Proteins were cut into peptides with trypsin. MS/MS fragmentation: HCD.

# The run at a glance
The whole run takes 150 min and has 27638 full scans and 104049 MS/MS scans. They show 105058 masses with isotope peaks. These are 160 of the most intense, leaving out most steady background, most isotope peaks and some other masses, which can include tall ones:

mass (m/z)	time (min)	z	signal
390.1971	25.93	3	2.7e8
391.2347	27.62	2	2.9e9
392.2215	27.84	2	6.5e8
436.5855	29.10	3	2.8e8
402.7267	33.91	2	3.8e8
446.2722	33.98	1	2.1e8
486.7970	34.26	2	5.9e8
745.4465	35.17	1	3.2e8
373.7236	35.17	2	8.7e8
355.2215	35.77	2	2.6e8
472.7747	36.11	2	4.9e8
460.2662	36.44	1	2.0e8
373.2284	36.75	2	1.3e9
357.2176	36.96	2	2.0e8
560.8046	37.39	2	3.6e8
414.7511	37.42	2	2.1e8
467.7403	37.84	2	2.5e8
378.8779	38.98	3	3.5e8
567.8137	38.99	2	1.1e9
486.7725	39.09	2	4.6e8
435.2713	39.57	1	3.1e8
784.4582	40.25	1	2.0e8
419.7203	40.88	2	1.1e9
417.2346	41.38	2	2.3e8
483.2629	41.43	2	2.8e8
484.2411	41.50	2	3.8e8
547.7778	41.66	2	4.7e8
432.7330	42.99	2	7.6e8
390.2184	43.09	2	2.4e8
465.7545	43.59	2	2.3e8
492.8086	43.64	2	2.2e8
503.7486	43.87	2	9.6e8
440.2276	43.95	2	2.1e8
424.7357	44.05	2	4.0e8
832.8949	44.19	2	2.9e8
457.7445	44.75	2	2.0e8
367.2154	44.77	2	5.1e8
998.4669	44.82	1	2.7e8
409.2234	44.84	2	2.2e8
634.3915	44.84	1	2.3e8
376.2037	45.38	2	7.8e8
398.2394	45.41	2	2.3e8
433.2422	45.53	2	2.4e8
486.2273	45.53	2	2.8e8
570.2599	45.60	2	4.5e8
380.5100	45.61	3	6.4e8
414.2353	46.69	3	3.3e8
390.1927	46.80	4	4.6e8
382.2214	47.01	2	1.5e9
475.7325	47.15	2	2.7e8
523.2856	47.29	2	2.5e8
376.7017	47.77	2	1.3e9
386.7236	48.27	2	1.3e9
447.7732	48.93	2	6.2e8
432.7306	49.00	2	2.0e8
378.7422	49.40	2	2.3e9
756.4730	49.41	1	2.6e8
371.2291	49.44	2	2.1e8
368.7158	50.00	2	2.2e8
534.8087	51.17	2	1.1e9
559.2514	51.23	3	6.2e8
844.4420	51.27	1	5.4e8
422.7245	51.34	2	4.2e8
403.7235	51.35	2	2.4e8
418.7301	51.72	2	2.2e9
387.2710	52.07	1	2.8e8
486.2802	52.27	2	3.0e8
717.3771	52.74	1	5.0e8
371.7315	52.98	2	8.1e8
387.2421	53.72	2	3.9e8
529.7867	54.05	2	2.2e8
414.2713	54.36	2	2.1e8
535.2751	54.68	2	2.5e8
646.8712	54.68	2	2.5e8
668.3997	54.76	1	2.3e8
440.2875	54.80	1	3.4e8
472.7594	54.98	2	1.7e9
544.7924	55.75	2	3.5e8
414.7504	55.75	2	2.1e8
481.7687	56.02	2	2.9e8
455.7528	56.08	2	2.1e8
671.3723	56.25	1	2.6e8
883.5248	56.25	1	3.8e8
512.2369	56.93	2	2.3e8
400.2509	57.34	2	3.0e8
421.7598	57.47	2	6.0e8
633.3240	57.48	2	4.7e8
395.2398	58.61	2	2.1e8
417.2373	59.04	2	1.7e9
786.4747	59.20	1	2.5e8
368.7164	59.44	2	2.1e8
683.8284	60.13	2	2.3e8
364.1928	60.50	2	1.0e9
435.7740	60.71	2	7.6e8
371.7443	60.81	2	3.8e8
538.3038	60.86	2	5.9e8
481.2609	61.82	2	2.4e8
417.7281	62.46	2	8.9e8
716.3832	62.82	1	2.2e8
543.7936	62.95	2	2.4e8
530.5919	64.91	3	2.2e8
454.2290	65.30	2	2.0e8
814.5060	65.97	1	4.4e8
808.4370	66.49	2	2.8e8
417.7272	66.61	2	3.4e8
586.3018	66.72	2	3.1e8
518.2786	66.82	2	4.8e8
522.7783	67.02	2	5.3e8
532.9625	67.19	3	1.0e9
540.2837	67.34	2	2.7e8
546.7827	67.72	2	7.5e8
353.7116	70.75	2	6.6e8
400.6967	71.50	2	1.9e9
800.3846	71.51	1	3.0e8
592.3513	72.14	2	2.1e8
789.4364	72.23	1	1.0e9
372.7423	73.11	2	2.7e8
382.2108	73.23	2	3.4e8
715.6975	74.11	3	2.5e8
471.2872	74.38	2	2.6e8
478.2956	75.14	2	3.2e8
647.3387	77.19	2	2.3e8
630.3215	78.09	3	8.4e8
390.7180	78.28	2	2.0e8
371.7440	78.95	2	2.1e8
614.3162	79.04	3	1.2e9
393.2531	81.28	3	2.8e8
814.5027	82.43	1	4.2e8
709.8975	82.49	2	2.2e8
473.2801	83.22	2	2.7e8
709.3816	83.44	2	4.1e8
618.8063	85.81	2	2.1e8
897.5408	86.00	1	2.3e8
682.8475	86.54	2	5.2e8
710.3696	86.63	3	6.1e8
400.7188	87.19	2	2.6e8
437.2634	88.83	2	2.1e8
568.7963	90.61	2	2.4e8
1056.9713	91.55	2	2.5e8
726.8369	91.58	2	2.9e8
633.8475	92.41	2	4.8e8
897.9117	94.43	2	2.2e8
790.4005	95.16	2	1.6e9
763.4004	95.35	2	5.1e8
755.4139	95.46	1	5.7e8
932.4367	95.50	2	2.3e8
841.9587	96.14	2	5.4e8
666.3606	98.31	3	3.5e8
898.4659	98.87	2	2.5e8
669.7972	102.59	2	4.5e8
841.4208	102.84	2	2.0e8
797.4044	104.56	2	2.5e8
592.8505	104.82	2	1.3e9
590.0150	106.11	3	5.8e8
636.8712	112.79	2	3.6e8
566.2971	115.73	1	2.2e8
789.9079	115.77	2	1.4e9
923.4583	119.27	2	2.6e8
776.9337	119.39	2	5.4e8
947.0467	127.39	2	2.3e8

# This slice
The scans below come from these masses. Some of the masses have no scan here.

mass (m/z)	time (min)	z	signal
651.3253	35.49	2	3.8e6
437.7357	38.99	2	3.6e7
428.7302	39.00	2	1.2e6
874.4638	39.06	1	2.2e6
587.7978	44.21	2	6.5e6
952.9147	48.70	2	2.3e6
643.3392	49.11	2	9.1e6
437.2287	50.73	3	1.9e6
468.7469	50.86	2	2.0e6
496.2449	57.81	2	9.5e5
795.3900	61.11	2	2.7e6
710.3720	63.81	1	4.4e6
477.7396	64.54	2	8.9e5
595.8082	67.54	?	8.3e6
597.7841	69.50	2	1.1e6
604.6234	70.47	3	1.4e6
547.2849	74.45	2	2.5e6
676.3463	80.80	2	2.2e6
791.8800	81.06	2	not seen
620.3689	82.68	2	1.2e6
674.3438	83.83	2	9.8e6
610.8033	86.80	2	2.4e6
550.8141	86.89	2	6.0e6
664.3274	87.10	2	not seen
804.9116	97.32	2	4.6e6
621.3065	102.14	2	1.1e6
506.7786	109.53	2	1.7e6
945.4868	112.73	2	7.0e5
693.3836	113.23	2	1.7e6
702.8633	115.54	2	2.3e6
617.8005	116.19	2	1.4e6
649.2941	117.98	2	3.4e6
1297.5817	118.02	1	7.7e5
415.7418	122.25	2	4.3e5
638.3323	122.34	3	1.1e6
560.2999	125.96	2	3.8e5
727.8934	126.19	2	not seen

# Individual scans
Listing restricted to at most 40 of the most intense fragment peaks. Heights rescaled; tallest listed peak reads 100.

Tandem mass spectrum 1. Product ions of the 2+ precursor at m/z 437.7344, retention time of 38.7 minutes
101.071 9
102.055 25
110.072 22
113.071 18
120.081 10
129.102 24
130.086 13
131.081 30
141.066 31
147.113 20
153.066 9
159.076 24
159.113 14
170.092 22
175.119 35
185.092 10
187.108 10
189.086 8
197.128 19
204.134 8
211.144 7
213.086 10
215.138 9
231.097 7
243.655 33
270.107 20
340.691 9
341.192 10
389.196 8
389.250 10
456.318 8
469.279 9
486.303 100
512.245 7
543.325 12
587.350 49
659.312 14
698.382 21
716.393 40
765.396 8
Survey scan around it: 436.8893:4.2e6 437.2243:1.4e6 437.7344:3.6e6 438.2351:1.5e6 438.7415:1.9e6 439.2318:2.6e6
Candidates:
- GTETPTLR (confidence 99%)
Peak identities:
102.055  imm. E
131.081  a2
141.066  b2-H2O
159.076  b2
175.119  y1
197.128  int TL-H2O
213.086  int TE-H2O
215.138  int TL
231.097  int TE
243.655  y4++
270.107  b3-H2O
389.250  y3
469.279  y4-NH3
486.303  y4
587.350  y5
698.382  y6-H2O
716.393  y6

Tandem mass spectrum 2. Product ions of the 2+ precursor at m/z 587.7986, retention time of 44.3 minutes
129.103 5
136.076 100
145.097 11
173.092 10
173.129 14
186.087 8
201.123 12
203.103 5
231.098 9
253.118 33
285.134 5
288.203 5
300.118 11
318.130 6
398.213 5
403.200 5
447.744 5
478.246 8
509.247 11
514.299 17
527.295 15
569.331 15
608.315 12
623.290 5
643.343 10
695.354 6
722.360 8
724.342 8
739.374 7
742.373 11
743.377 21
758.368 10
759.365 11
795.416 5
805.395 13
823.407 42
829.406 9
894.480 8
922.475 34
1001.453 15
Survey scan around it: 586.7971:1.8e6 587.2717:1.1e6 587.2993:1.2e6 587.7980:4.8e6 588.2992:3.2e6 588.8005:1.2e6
Candidates:
- VTGGGHVSQVYA (confidence 99%)
Peak identities:
136.076  imm. Y
173.129  a2
201.123  b2
253.118  y2
403.200  b9-H2O++
509.247  b6
608.315  b7
695.354  b8
795.416  a9
805.395  b9-H2O
823.407  b9
894.480  a10
922.475  b10

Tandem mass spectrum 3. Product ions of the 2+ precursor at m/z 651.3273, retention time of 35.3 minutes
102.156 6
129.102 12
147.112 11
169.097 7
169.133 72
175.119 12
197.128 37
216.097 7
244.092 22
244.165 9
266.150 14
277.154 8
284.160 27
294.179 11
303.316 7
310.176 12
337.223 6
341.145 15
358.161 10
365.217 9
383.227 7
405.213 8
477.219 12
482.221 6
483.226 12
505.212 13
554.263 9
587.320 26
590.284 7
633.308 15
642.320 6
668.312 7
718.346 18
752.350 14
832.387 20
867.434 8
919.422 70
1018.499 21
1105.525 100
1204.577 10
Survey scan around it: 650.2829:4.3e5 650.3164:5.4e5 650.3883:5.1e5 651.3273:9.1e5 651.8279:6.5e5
Candidates:
- PVSVSNGAANTER (confidence 99%)
Peak identities:
169.133  a2
175.119  y1
197.128  b2
216.097  int NT
266.150  b3-H2O
284.160  b3
365.217  b4-H2O
383.227  b4
405.213  y3
590.284  y5
642.320  prec-H2O++
718.346  y7
832.387  y8
919.422  y9
1018.499  y10
1105.525  y11
1204.577  y12

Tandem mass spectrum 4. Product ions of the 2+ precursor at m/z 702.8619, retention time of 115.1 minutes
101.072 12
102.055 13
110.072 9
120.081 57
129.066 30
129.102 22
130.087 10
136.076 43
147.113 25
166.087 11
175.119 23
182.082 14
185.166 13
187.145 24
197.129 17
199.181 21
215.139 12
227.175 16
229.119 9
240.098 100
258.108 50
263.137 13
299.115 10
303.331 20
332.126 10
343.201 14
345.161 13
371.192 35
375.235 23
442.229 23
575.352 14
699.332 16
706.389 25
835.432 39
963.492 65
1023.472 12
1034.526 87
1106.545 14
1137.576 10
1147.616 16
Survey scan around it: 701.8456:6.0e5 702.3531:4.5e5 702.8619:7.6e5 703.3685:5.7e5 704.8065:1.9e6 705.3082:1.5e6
Candidates:
- (ac)-SQIAQEMTVSLR (confidence 99%)
Peak identities:
101.072  imm. Q
102.055  a1
175.119  y1
240.098  b2-H2O
258.108  b2
343.201  a3
371.192  b3
375.235  y3
442.229  b4
575.352  y5
699.332  b6
706.389  y6
835.432  y7
963.492  y8
1034.526  y9
1147.616  y10

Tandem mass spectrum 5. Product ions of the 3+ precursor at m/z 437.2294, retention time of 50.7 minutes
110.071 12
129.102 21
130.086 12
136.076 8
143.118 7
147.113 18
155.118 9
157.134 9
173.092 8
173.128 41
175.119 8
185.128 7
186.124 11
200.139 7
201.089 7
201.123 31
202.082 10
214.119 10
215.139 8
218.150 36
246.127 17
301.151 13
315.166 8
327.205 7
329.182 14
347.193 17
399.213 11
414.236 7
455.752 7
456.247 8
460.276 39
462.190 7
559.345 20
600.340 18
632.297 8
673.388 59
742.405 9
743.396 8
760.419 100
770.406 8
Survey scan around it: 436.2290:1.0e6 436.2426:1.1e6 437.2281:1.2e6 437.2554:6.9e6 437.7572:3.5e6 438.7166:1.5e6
Candidates:
- NPSTLDDHVLAK (confidence 85%)
- anything else (confidence 15%)
Peak identities:
110.071  imm. H
129.102  y1-H2O
130.086  y1-NH3
147.113  y1
200.139  y2-H2O
201.123  y2-NH3
218.150  y2
399.213  y7++
455.752  y8++

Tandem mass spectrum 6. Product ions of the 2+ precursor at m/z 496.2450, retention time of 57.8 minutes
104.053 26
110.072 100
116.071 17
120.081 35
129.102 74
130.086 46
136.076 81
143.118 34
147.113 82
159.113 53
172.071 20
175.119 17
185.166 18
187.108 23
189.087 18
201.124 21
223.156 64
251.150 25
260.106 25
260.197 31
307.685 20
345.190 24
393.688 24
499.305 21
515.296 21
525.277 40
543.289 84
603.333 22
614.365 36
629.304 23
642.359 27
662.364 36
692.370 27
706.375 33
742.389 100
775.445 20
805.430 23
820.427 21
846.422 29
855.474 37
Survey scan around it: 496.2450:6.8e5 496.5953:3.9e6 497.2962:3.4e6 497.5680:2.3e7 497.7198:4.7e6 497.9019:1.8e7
Candidates:
- GNNPSDFIK (confidence 99%)
Peak identities:
120.081  imm. F
129.102  y1-H2O
130.086  y1-NH3
147.113  y1
172.071  b2
260.197  y2
706.375  y6
820.427  y7
Probably mixed in: STRPTVNEDDLLK, charge 3, m/z 496.60; its peaks: b2 189.087, b3 345.190, b5 543.289, y5 603.333, b6 642.359, y7 846.422

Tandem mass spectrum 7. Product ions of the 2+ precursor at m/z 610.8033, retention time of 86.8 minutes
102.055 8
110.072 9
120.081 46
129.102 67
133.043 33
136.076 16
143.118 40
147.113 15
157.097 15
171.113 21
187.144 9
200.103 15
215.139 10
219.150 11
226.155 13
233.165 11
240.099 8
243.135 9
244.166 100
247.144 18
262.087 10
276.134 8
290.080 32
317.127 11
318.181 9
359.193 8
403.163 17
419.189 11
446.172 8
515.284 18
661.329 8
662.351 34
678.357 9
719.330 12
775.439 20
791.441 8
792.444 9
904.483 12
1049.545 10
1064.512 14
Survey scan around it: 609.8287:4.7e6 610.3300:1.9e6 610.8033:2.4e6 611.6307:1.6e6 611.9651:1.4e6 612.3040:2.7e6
Candidates:
- GVC(cam)EIFGVDPK (confidence 99%)
Peak identities:
102.055  imm. E
120.081  imm. F
129.102  a2
133.043  imm. C(cam)
147.113  y1
157.097  b2
215.139  int EI-CO
226.155  y2-H2O
243.135  int EI
244.166  y2
262.087  int C(cam)E-CO
290.080  int C(cam)E
317.127  b3
318.181  int IFG
359.193  y3
403.163  int C(cam)EI
446.172  b4
515.284  y5
662.351  y6
775.439  y7
904.483  y8
1064.512  y9

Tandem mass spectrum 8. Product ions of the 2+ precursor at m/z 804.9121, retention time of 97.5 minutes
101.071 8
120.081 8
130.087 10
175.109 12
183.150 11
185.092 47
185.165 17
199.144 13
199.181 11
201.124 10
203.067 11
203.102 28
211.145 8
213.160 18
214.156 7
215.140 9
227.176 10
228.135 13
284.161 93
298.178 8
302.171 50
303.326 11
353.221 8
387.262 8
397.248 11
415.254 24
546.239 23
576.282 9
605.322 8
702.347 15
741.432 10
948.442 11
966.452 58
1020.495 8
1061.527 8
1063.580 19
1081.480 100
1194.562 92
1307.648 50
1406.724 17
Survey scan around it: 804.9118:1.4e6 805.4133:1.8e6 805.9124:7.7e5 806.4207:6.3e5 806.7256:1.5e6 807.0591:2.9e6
Candidates:
- TTVLLDYTRPISDD (confidence 99%)
Peak identities:
175.109  a2
183.150  int PI-CO
185.092  b2-H2O
185.165  int VL-CO
199.181  int LL-CO
201.124  int TV
203.067  int SD
203.102  b2
211.145  int PI
213.160  int VL
227.176  int LL
284.161  b3-H2O
298.178  int PIS
302.171  b3
387.262  a4
397.248  b4-H2O
415.254  b4
546.239  y5
702.347  y6
948.442  y8-H2O
966.452  y8
1063.580  b9
1081.480  y9
1194.562  y10
1307.648  y11
1406.724  y12

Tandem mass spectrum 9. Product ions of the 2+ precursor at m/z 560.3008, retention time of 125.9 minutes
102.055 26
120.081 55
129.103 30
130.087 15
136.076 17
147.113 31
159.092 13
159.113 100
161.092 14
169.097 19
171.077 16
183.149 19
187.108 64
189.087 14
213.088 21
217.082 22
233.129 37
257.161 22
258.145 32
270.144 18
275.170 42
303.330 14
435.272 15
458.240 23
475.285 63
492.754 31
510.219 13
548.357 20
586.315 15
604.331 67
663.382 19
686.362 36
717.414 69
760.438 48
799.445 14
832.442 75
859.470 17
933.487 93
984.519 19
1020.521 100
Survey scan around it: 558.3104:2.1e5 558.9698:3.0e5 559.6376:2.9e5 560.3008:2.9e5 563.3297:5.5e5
Candidates:
- VSTDLESIQK (confidence 99%)
Peak identities:
102.055  imm. E
129.103  y1-H2O
130.087  y1-NH3
147.113  y1
159.113  a2
161.092  int ST-CO
169.097  b2-H2O
171.077  int ST-H2O
187.108  b2
189.087  int ST
217.082  int TD
257.161  y2-H2O
258.145  y2-NH3
270.144  b3-H2O
275.170  y2
458.240  y8-H2O++
475.285  y4
586.315  y5-H2O
604.331  y5
717.414  y6
832.442  y7
933.487  y8
1020.521  y9

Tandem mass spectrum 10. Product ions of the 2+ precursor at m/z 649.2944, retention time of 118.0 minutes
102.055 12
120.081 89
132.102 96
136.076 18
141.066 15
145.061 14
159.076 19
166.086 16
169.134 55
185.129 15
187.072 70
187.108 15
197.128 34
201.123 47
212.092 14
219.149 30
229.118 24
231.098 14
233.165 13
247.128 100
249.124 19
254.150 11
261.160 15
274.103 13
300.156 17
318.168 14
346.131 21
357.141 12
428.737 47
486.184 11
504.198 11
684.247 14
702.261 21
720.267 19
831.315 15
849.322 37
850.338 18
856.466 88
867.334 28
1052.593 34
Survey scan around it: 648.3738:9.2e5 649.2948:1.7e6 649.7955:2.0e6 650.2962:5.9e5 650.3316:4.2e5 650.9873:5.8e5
Candidates:
- SGETEDTFIADL (confidence 99%)
Peak identities:
102.055  imm. E
120.081  imm. F
132.102  y1
145.061  b2
159.076  int GE-CO
185.129  int IA
187.072  int GE
229.118  y2-H2O
231.098  int ET
233.165  int FI-CO
247.128  y2
249.124  int TF
261.160  int FI
274.103  b3
300.156  y3-H2O
318.168  y3
357.141  b4-H2O
486.184  b5-H2O
504.198  b5
702.261  b7-H2O
720.267  b7
849.322  b8-H2O
867.334  b8

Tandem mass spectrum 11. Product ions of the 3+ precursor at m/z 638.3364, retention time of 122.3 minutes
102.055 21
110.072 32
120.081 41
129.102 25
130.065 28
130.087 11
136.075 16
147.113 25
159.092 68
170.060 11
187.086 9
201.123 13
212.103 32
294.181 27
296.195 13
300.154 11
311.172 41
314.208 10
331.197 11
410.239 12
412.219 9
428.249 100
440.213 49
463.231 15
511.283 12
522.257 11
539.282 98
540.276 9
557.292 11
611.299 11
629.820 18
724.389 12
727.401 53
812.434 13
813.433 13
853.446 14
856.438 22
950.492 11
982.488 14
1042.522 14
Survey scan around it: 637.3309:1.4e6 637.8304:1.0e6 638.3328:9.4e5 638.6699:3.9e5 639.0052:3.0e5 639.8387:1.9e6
Candidates:
- LSIIDETVWEGIEPPSK (confidence 99%)
Peak identities:
102.055  imm. E
129.102  y1-H2O
130.087  y1-NH3
147.113  y1
159.092  imm. W
201.123  b2
296.195  b3-H2O
300.154  int EGI
314.208  b3
331.197  y3
410.239  y4-H2O
428.249  y4
539.282  y5-H2O
557.292  y5
727.401  y7
856.438  y8
1042.522  y9

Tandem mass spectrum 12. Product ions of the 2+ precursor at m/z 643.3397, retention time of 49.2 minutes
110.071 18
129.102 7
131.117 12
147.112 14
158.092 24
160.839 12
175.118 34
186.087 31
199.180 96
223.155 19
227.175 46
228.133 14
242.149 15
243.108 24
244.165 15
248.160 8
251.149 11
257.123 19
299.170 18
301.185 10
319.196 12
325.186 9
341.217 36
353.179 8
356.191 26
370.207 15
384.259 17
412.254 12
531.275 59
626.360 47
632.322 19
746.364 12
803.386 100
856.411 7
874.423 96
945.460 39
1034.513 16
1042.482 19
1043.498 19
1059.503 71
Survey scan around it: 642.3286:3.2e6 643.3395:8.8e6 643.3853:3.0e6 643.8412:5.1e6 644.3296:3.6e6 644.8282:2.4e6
Candidates:
- LLNAAGNTPDATK (confidence 99%)
Peak identities:
129.102  y1-H2O
147.112  y1
158.092  int NA-CO
186.087  int NA
199.180  a2
227.175  b2
228.133  int LN
243.108  int AGN
248.160  y2
257.123  int NAA
299.170  int LNA
301.185  y3-H2O
319.196  y3
341.217  b3
370.207  int LNAA
384.259  a4
412.254  b4
531.275  y5
632.322  y6
746.364  y7
803.386  y8
856.411  y9-H2O
874.423  y9
945.460  y10
1042.482  y11-NH3
1059.503  y11

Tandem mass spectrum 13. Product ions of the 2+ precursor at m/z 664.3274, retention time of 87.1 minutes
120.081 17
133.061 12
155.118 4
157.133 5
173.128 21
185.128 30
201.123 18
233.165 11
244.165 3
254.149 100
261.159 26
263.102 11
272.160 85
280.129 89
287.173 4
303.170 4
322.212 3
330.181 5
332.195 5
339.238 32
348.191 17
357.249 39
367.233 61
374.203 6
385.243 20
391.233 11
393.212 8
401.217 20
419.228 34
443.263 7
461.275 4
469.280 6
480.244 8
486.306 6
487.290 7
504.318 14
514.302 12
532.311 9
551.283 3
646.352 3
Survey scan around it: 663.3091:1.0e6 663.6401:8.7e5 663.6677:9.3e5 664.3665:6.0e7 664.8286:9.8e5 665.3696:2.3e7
Candidates: unknown

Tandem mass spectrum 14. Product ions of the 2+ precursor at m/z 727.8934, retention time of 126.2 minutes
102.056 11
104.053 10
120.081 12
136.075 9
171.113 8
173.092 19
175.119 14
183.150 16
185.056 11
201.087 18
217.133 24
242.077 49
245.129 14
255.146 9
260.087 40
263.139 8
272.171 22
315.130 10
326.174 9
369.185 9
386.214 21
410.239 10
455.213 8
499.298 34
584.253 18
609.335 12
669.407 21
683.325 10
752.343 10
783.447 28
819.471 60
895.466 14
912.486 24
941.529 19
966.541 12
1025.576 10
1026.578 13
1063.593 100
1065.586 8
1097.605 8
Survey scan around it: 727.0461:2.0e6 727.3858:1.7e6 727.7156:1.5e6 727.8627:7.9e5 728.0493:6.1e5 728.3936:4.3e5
Candidates:
- GLDDIPQLLDDIK (confidence 45%)
- anything else (confidence 55%)
Peak identities:
171.113  b2
941.529  y8

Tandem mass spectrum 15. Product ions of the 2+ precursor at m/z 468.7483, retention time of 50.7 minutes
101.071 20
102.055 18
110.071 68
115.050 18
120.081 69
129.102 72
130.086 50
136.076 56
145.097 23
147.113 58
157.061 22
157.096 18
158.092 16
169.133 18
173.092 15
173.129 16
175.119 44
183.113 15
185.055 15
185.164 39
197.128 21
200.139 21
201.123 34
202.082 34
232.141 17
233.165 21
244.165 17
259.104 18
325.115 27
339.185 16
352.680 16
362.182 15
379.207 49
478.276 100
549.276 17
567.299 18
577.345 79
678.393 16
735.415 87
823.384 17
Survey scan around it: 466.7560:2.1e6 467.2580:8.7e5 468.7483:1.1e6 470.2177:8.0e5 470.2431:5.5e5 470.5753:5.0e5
Candidates:
- SNGTVVFGR (confidence 99%)
Peak identities:
120.081  imm. F
158.092  y1-NH3
173.129  int TV-CO
175.119  y1
183.113  int TV-H2O
185.055  b2-NH3
201.123  int TV
202.082  b2
232.141  y2
259.104  b3
362.182  y3-NH3
379.207  y3
478.276  y4
577.345  y5
678.393  y6
735.415  y7

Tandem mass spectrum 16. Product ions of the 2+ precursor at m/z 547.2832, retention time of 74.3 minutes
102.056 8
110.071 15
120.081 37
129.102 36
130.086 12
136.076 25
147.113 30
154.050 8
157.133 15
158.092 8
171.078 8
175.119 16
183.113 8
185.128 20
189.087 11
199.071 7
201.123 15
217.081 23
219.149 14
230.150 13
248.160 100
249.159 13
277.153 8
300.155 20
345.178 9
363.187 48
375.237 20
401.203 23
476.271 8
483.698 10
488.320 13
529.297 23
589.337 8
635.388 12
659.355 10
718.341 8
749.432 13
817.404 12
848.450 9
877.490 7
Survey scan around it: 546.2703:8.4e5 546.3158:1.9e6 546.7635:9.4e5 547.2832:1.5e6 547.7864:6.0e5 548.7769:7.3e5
Candidates:
- ESGANFISIR (confidence 95%)
Peak identities:
102.056  a1
120.081  imm. F
158.092  y1-NH3
175.119  y1
189.087  a2
199.071  b2-H2O
217.081  b2
375.237  y3
488.320  y4
635.388  y5
749.432  y6
877.490  y8

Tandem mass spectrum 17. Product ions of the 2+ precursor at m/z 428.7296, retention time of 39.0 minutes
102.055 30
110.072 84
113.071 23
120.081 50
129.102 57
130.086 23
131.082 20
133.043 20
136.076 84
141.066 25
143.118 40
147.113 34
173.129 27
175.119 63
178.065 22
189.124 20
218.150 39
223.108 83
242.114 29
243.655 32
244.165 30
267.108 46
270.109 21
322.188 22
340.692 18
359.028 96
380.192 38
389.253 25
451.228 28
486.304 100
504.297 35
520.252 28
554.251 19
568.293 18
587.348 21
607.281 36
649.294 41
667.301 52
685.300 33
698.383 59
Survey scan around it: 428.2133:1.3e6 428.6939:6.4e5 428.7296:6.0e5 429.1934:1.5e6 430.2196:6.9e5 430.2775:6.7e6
Against scan 1, this peptide measures about 18.01 Da lighter. The peaks in common include that scan's y1, y3, y4, y4++ and y5. Shifted by that mass: scan 1's y6 to 698.383.
Candidates:
- GTE(-h2o)TPTLR (confidence 70%)
- GT(-h2o)ETPTLR (confidence 10%)
- GTET(-h2o)PTLR (confidence 5%)
These differ only in where the modification sits.
Peak identities, taking the likeliest candidate:
131.082  a2
141.066  b2-H2O
175.119  y1
242.114  a3
243.655  y4++
270.109  b3
340.692  y6-H2O++
389.253  y3
486.304  y4
587.348  y5
698.383  y6

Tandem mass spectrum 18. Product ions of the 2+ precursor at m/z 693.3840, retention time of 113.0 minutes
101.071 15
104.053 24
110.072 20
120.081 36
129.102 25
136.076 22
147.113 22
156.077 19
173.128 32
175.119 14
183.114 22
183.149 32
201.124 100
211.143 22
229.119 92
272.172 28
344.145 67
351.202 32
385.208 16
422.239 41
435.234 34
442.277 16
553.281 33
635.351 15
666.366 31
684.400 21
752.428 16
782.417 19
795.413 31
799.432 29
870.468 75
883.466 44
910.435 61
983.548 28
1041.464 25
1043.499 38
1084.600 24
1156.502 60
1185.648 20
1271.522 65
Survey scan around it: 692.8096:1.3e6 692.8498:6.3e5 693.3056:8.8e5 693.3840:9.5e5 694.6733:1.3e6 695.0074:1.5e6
Candidates:
- SLTTLADELGLPR (confidence 99%)
Peak identities:
173.128  a2
175.119  y1
183.114  b2-H2O
201.124  b2
272.172  y2
385.208  b4-H2O
442.277  y4
684.400  y6
799.432  y7
870.468  y8
983.548  y9
1084.600  y10
1185.648  y11

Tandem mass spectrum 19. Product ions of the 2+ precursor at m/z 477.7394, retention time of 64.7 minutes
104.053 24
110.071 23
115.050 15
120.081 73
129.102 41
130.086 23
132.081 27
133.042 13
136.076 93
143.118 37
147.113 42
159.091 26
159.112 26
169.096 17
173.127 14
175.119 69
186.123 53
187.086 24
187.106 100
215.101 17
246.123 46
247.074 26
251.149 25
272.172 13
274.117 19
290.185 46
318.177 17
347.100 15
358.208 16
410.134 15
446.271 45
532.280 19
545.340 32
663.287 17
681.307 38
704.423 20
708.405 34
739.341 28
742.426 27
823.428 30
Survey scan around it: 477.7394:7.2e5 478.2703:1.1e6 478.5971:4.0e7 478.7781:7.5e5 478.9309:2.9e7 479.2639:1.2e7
Candidates:
- MDYVAISR (confidence 99%)
Peak identities:
104.053  imm. M
136.076  imm. Y
175.119  y1
247.074  b2
358.208  y3-NH3
410.134  b3
446.271  y4
545.340  y5
708.405  y6
823.428  y7

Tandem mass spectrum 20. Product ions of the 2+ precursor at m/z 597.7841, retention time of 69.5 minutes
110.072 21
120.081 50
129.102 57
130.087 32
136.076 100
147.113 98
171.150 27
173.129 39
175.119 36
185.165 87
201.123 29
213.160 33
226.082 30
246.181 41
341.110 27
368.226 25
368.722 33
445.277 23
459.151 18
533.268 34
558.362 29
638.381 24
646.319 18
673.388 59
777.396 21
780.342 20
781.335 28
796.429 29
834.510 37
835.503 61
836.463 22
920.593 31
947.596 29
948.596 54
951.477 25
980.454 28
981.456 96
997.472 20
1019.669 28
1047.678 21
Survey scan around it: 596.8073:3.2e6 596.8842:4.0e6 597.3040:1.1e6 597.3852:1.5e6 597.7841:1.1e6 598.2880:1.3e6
Candidates:
- ENDYDINALK (confidence 99%)
Peak identities:
129.102  y1-H2O
130.087  y1-NH3
136.076  imm. Y
147.113  y1
226.082  b2-H2O
341.110  b3-H2O
445.277  y4
533.268  y9++
558.362  y5
673.388  y6
951.477  y8

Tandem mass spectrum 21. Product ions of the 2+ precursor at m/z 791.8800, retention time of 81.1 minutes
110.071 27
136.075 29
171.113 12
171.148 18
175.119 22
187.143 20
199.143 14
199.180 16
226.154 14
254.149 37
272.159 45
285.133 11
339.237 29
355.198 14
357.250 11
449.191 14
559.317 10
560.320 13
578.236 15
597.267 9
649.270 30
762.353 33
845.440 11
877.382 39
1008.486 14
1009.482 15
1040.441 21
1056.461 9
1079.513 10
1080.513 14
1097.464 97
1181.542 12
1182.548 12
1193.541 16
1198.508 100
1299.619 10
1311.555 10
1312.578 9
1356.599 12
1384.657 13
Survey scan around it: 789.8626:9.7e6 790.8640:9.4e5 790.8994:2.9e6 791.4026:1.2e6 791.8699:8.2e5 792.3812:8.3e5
Candidates:
- LGTITGYDLAENC(cam)R (confidence 99%)
Peak identities:
136.075  imm. Y
171.113  b2
175.119  y1
254.149  b3-H2O
272.159  b3
449.191  y3
578.236  y4
649.270  y5
762.353  y6
877.382  y7
1040.441  y8
1097.464  y9
1198.508  y10

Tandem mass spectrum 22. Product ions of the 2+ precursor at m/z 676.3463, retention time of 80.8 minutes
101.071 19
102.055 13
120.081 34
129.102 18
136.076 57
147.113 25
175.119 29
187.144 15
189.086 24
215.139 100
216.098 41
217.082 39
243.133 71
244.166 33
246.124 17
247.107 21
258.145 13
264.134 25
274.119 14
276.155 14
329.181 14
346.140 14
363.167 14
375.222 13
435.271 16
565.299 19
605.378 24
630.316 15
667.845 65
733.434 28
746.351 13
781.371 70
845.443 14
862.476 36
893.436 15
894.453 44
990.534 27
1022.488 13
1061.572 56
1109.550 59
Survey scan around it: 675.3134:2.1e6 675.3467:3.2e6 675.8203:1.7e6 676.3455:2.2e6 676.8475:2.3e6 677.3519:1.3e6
Candidates:
- LESQISEW(kyn)VEK (confidence 90%)
Peak identities:
101.071  imm. Q
102.055  imm. E
129.102  y1-H2O
147.113  y1
215.139  a2
243.133  b2
258.145  y2-H2O
276.155  y2
329.181  int SQI
375.222  y3
565.299  y4
781.371  y6
894.453  y7
1109.550  y9

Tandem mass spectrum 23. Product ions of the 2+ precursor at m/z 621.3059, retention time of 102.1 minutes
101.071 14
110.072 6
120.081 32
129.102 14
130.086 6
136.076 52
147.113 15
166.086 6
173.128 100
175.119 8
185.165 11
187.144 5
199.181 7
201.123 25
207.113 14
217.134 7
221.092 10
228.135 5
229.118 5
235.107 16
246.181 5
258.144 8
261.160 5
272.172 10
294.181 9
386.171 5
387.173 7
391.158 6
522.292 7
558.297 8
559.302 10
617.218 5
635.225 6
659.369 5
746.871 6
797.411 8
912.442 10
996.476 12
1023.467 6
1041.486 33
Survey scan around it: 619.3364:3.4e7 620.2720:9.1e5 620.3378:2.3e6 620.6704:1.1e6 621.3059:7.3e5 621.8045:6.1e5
Candidates:
- TVEDFQDIFK (confidence 99%)
Peak identities:
101.071  imm. Q
120.081  imm. F
129.102  y1-H2O
130.086  y1-NH3
147.113  y1
173.128  a2
201.123  b2
229.118  int VE
261.160  int IF
294.181  y2
391.158  int DFQ
522.292  y4
797.411  y6
912.442  y7
1023.467  y8-H2O
1041.486  y8

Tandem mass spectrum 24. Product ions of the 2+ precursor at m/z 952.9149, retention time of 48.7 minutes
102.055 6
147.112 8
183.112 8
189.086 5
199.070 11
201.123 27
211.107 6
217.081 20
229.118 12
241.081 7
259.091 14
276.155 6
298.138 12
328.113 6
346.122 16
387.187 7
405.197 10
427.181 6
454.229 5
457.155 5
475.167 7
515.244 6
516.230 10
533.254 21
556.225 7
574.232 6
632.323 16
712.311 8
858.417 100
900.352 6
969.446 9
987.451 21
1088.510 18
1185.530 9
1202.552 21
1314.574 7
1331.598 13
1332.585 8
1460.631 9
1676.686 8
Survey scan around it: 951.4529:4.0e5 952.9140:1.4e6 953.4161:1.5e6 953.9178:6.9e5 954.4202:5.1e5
Candidates:
- EVSEEENTEPEVQEEK (confidence 99%)
Peak identities:
102.055  a1
147.112  y1
189.086  int SE-CO
199.070  int SE-H2O
201.123  a2
211.107  b2-H2O
217.081  int SE
229.118  b2
241.081  int EE-H2O
259.091  int EE
276.155  y2
298.138  b3-H2O
328.113  int SEE-H2O
346.122  int SEE
387.187  y3-H2O
405.197  y3
427.181  b4-H2O
454.229  int PEVQ
475.167  int SEEE
515.244  y4-H2O
516.230  y4-NH3
533.254  y4
556.225  b5-H2O
574.232  b5
632.323  y5
712.311  int PEVQEE
858.417  y7
900.352  b8-H2O
969.446  y8-H2O
987.451  y8
1088.510  y9
1185.530  y10-NH3
1202.552  y10
1314.574  y11-NH3
1331.598  y11
1460.631  y12

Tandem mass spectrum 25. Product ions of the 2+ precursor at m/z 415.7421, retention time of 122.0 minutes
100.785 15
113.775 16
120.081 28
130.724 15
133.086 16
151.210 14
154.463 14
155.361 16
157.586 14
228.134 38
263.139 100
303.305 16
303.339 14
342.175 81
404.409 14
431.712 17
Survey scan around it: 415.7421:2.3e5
Candidates:
- INNIIPF (confidence 75%)
- anything else (confidence 25%)
Peak identities:
120.081  imm. F
228.134  b2
263.139  y2
342.175  b3

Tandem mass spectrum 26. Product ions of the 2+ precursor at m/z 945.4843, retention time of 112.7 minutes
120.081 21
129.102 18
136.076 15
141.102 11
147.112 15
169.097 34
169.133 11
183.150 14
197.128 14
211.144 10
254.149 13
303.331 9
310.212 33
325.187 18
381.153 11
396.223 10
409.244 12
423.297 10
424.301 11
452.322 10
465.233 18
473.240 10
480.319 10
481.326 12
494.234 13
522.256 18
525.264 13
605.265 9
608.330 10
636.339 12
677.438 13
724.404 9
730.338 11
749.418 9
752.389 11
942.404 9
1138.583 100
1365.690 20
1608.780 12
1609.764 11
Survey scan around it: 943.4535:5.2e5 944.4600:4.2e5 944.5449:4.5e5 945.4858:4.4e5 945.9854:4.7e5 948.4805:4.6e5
Candidates:
- APINENLPFEVEQYVK (confidence 90%)
Peak identities:
120.081  imm. F
129.102  y1-H2O
136.076  imm. Y
141.102  a2
147.112  y1
169.097  b2
183.150  int PI-CO
211.144  int PI
325.187  int PIN
396.223  b4
409.244  y3
473.240  int PFEV
525.264  b5
730.338  int PFEVEQ
752.389  b7
1138.583  y9
1365.690  y11
1608.780  y13

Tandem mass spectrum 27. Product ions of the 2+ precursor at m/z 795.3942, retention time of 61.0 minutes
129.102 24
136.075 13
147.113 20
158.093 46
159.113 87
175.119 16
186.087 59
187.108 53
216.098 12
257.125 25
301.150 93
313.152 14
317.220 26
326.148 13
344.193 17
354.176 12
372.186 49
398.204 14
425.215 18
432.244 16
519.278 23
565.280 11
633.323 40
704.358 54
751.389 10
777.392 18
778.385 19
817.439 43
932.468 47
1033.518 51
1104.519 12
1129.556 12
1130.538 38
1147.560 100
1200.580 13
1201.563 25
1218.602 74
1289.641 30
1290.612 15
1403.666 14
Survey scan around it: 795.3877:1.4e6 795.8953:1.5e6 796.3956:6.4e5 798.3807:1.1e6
Candidates:
- SVNAANTDLANSDGLK (confidence 99%)
Peak identities:
129.102  y1-H2O
147.113  y1
158.093  int NA-CO
159.113  a2
186.087  int NA
187.108  b2
216.098  int NT
257.125  int NAA
301.150  b3
317.220  y3
344.193  a4
354.176  b4-H2O
372.186  b4
425.215  b5-H2O
432.244  y4
519.278  y5
565.280  y11-H2O++
633.323  y6
704.358  y7
817.439  y8
932.468  y9
1033.518  y10
1129.556  y11-H2O
1130.538  y11-NH3
1147.560  y11
1200.580  y12-H2O
1201.563  y12-NH3
1218.602  y12
1289.641  y13
1403.666  y14

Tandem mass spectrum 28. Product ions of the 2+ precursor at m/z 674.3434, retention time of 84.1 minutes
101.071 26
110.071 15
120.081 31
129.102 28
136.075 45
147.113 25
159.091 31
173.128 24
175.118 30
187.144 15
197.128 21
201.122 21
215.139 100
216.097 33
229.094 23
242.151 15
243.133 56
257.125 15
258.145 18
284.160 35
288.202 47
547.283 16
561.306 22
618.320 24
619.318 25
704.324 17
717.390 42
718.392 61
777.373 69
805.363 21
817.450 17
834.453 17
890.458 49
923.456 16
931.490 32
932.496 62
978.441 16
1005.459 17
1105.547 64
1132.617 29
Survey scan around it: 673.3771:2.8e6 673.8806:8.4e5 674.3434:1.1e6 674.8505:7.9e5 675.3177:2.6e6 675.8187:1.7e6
Relative to scan 22, the neutral mass is about 4.01 Da lighter. Recurring here: that scan's b2 and y1. Moved by the same mass: that scan's y4 to 561.306, y6 to 777.373, y7 to 890.458, y9 to 1105.547.
Candidates:
- LESQISEWVEK (confidence 99%)
Peak identities:
101.071  imm. Q
129.102  y1-H2O
147.113  y1
159.091  imm. W
215.139  a2
243.133  b2
258.145  y2-H2O
561.306  y4
777.373  y6
890.458  y7
1105.547  y9

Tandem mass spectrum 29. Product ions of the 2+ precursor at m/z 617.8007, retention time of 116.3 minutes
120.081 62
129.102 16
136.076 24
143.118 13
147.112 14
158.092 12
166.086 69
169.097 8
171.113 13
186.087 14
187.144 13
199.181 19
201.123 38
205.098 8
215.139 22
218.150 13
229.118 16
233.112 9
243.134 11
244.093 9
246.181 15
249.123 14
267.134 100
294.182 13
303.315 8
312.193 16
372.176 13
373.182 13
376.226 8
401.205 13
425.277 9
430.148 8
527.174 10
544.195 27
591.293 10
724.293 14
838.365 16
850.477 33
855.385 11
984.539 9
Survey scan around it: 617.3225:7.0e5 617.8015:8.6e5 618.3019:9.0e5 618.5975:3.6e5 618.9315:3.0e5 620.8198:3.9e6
Candidates:
- NADNEPTLITF (confidence 99%)
Peak identities:
120.081  imm. F
158.092  a2
166.086  y1
186.087  b2
187.144  int TL-CO
215.139  int TL
244.093  int NE
249.123  y2-H2O
267.134  y2
294.182  int PTL-H2O
312.193  int PTL
425.277  int PTLI
527.174  b5-NH3
544.195  b5
724.293  b7-H2O
838.365  b8-NH3
855.385  b8

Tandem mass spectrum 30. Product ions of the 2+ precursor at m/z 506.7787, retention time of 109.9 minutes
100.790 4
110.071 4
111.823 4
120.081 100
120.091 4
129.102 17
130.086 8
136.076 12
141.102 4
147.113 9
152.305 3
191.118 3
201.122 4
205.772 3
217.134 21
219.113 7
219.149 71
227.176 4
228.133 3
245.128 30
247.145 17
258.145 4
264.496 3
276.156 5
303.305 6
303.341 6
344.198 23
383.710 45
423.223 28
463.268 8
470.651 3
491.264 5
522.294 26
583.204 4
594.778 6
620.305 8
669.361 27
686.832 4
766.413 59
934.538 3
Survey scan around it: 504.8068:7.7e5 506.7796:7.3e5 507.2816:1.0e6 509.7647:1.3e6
Candidates:
- VFPFVFEK (confidence 99%)
Peak identities:
120.081  imm. F
129.102  y1-H2O
130.086  y1-NH3
147.113  y1
217.134  int FP-CO
219.149  a2
245.128  int FP
247.145  b2
258.145  y2-H2O
276.156  y2
344.198  b3
383.710  y6++
423.223  y3
463.268  a4
491.264  b4
522.294  y4
620.305  int PFVFE
669.361  y5
766.413  y6

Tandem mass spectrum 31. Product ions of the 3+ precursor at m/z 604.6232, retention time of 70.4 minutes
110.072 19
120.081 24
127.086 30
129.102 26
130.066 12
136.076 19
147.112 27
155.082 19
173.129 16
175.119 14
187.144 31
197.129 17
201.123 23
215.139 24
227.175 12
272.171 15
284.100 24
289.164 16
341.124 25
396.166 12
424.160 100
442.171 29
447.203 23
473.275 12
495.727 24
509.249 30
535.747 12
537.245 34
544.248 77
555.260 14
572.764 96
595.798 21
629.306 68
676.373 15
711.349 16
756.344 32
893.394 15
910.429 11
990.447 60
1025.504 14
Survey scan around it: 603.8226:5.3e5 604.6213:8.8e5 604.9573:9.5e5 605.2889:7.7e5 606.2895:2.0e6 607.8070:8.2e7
Candidates:
- WN(-nh3)GTILGPPHSNHENR (confidence 65%)
- anything else (confidence 35%)
Peak identities:
110.072  imm. H
127.086  int GP-CO
155.082  int GP
175.119  y1
187.144  int TI-CO
197.129  int TI-H2O
215.139  int TI
227.175  int IL
284.100  b2
289.164  y2
341.124  b3
424.160  b4-H2O
442.171  b4
447.203  y7++
495.727  y8++
535.747  y9-NH3++
537.245  b5-H2O
544.248  y9++
555.260  b5
572.764  y10++
629.306  b12++
756.344  y6
893.394  y7
990.447  y8

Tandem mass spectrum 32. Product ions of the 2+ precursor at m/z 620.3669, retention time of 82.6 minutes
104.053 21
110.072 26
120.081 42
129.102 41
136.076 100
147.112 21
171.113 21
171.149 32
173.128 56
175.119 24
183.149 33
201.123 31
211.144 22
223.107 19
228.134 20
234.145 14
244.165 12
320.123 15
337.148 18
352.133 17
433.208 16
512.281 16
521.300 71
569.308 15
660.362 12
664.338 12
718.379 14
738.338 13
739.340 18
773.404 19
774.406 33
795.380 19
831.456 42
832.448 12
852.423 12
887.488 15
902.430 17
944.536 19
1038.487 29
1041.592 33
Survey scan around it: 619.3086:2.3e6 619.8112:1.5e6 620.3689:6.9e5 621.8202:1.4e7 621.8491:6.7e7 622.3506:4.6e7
Candidates:
- VVPLLQNEISK (confidence 99%)
Peak identities:
129.102  y1-H2O
147.112  y1
171.149  a2
234.145  y2
521.300  y9++
718.379  y6
831.456  y7
944.536  y8
1041.592  y9

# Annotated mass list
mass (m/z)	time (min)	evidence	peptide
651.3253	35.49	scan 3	PVSVSNGAANTER
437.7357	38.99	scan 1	GTETPTLR
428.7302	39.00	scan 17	GTE(-h2o)TPTLR (site uncertain)
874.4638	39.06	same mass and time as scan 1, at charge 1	GTETPTLR
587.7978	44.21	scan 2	VTGGGHVSQVYA
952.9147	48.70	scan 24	EVSEEENTEPEVQEEK
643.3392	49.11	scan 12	LLNAAGNTPDATK
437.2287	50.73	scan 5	NPSTLDDHVLAK
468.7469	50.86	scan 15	SNGTVVFGR
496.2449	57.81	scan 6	GNNPSDFIK
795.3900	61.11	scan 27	SVNAANTDLANSDGLK
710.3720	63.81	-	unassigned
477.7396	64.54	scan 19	MDYVAISR
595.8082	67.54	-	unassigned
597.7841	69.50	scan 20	ENDYDINALK
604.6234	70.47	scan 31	WN(-nh3)GTILGPPHSNHENR (uncertain)
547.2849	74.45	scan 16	ESGANFISIR
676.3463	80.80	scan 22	LESQISEW(kyn)VEK
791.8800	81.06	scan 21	LGTITGYDLAENC(cam)R
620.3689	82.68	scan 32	VVPLLQNEISK
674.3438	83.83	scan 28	LESQISEWVEK
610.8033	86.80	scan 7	GVC(cam)EIFGVDPK
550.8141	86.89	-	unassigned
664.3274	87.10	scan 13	unassigned
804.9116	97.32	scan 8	TTVLLDYTRPISDD
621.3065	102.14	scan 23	TVEDFQDIFK
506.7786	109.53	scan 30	VFPFVFEK
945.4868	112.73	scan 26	APINENLPFEVEQYVK
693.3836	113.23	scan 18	SLTTLADELGLPR
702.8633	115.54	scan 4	(ac)-SQIAQEMTVSLR
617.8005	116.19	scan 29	NADNEPTLITF
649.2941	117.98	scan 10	SGETEDTFIADL
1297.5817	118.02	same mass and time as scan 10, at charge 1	SGETEDTFIADL
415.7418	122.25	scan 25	INNIIPF (uncertain)
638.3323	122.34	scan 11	LSIIDETVWEGIEPPSK
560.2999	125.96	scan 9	VSTDLESIQK
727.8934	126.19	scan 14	GLDDIPQLLDDIK (only a guess)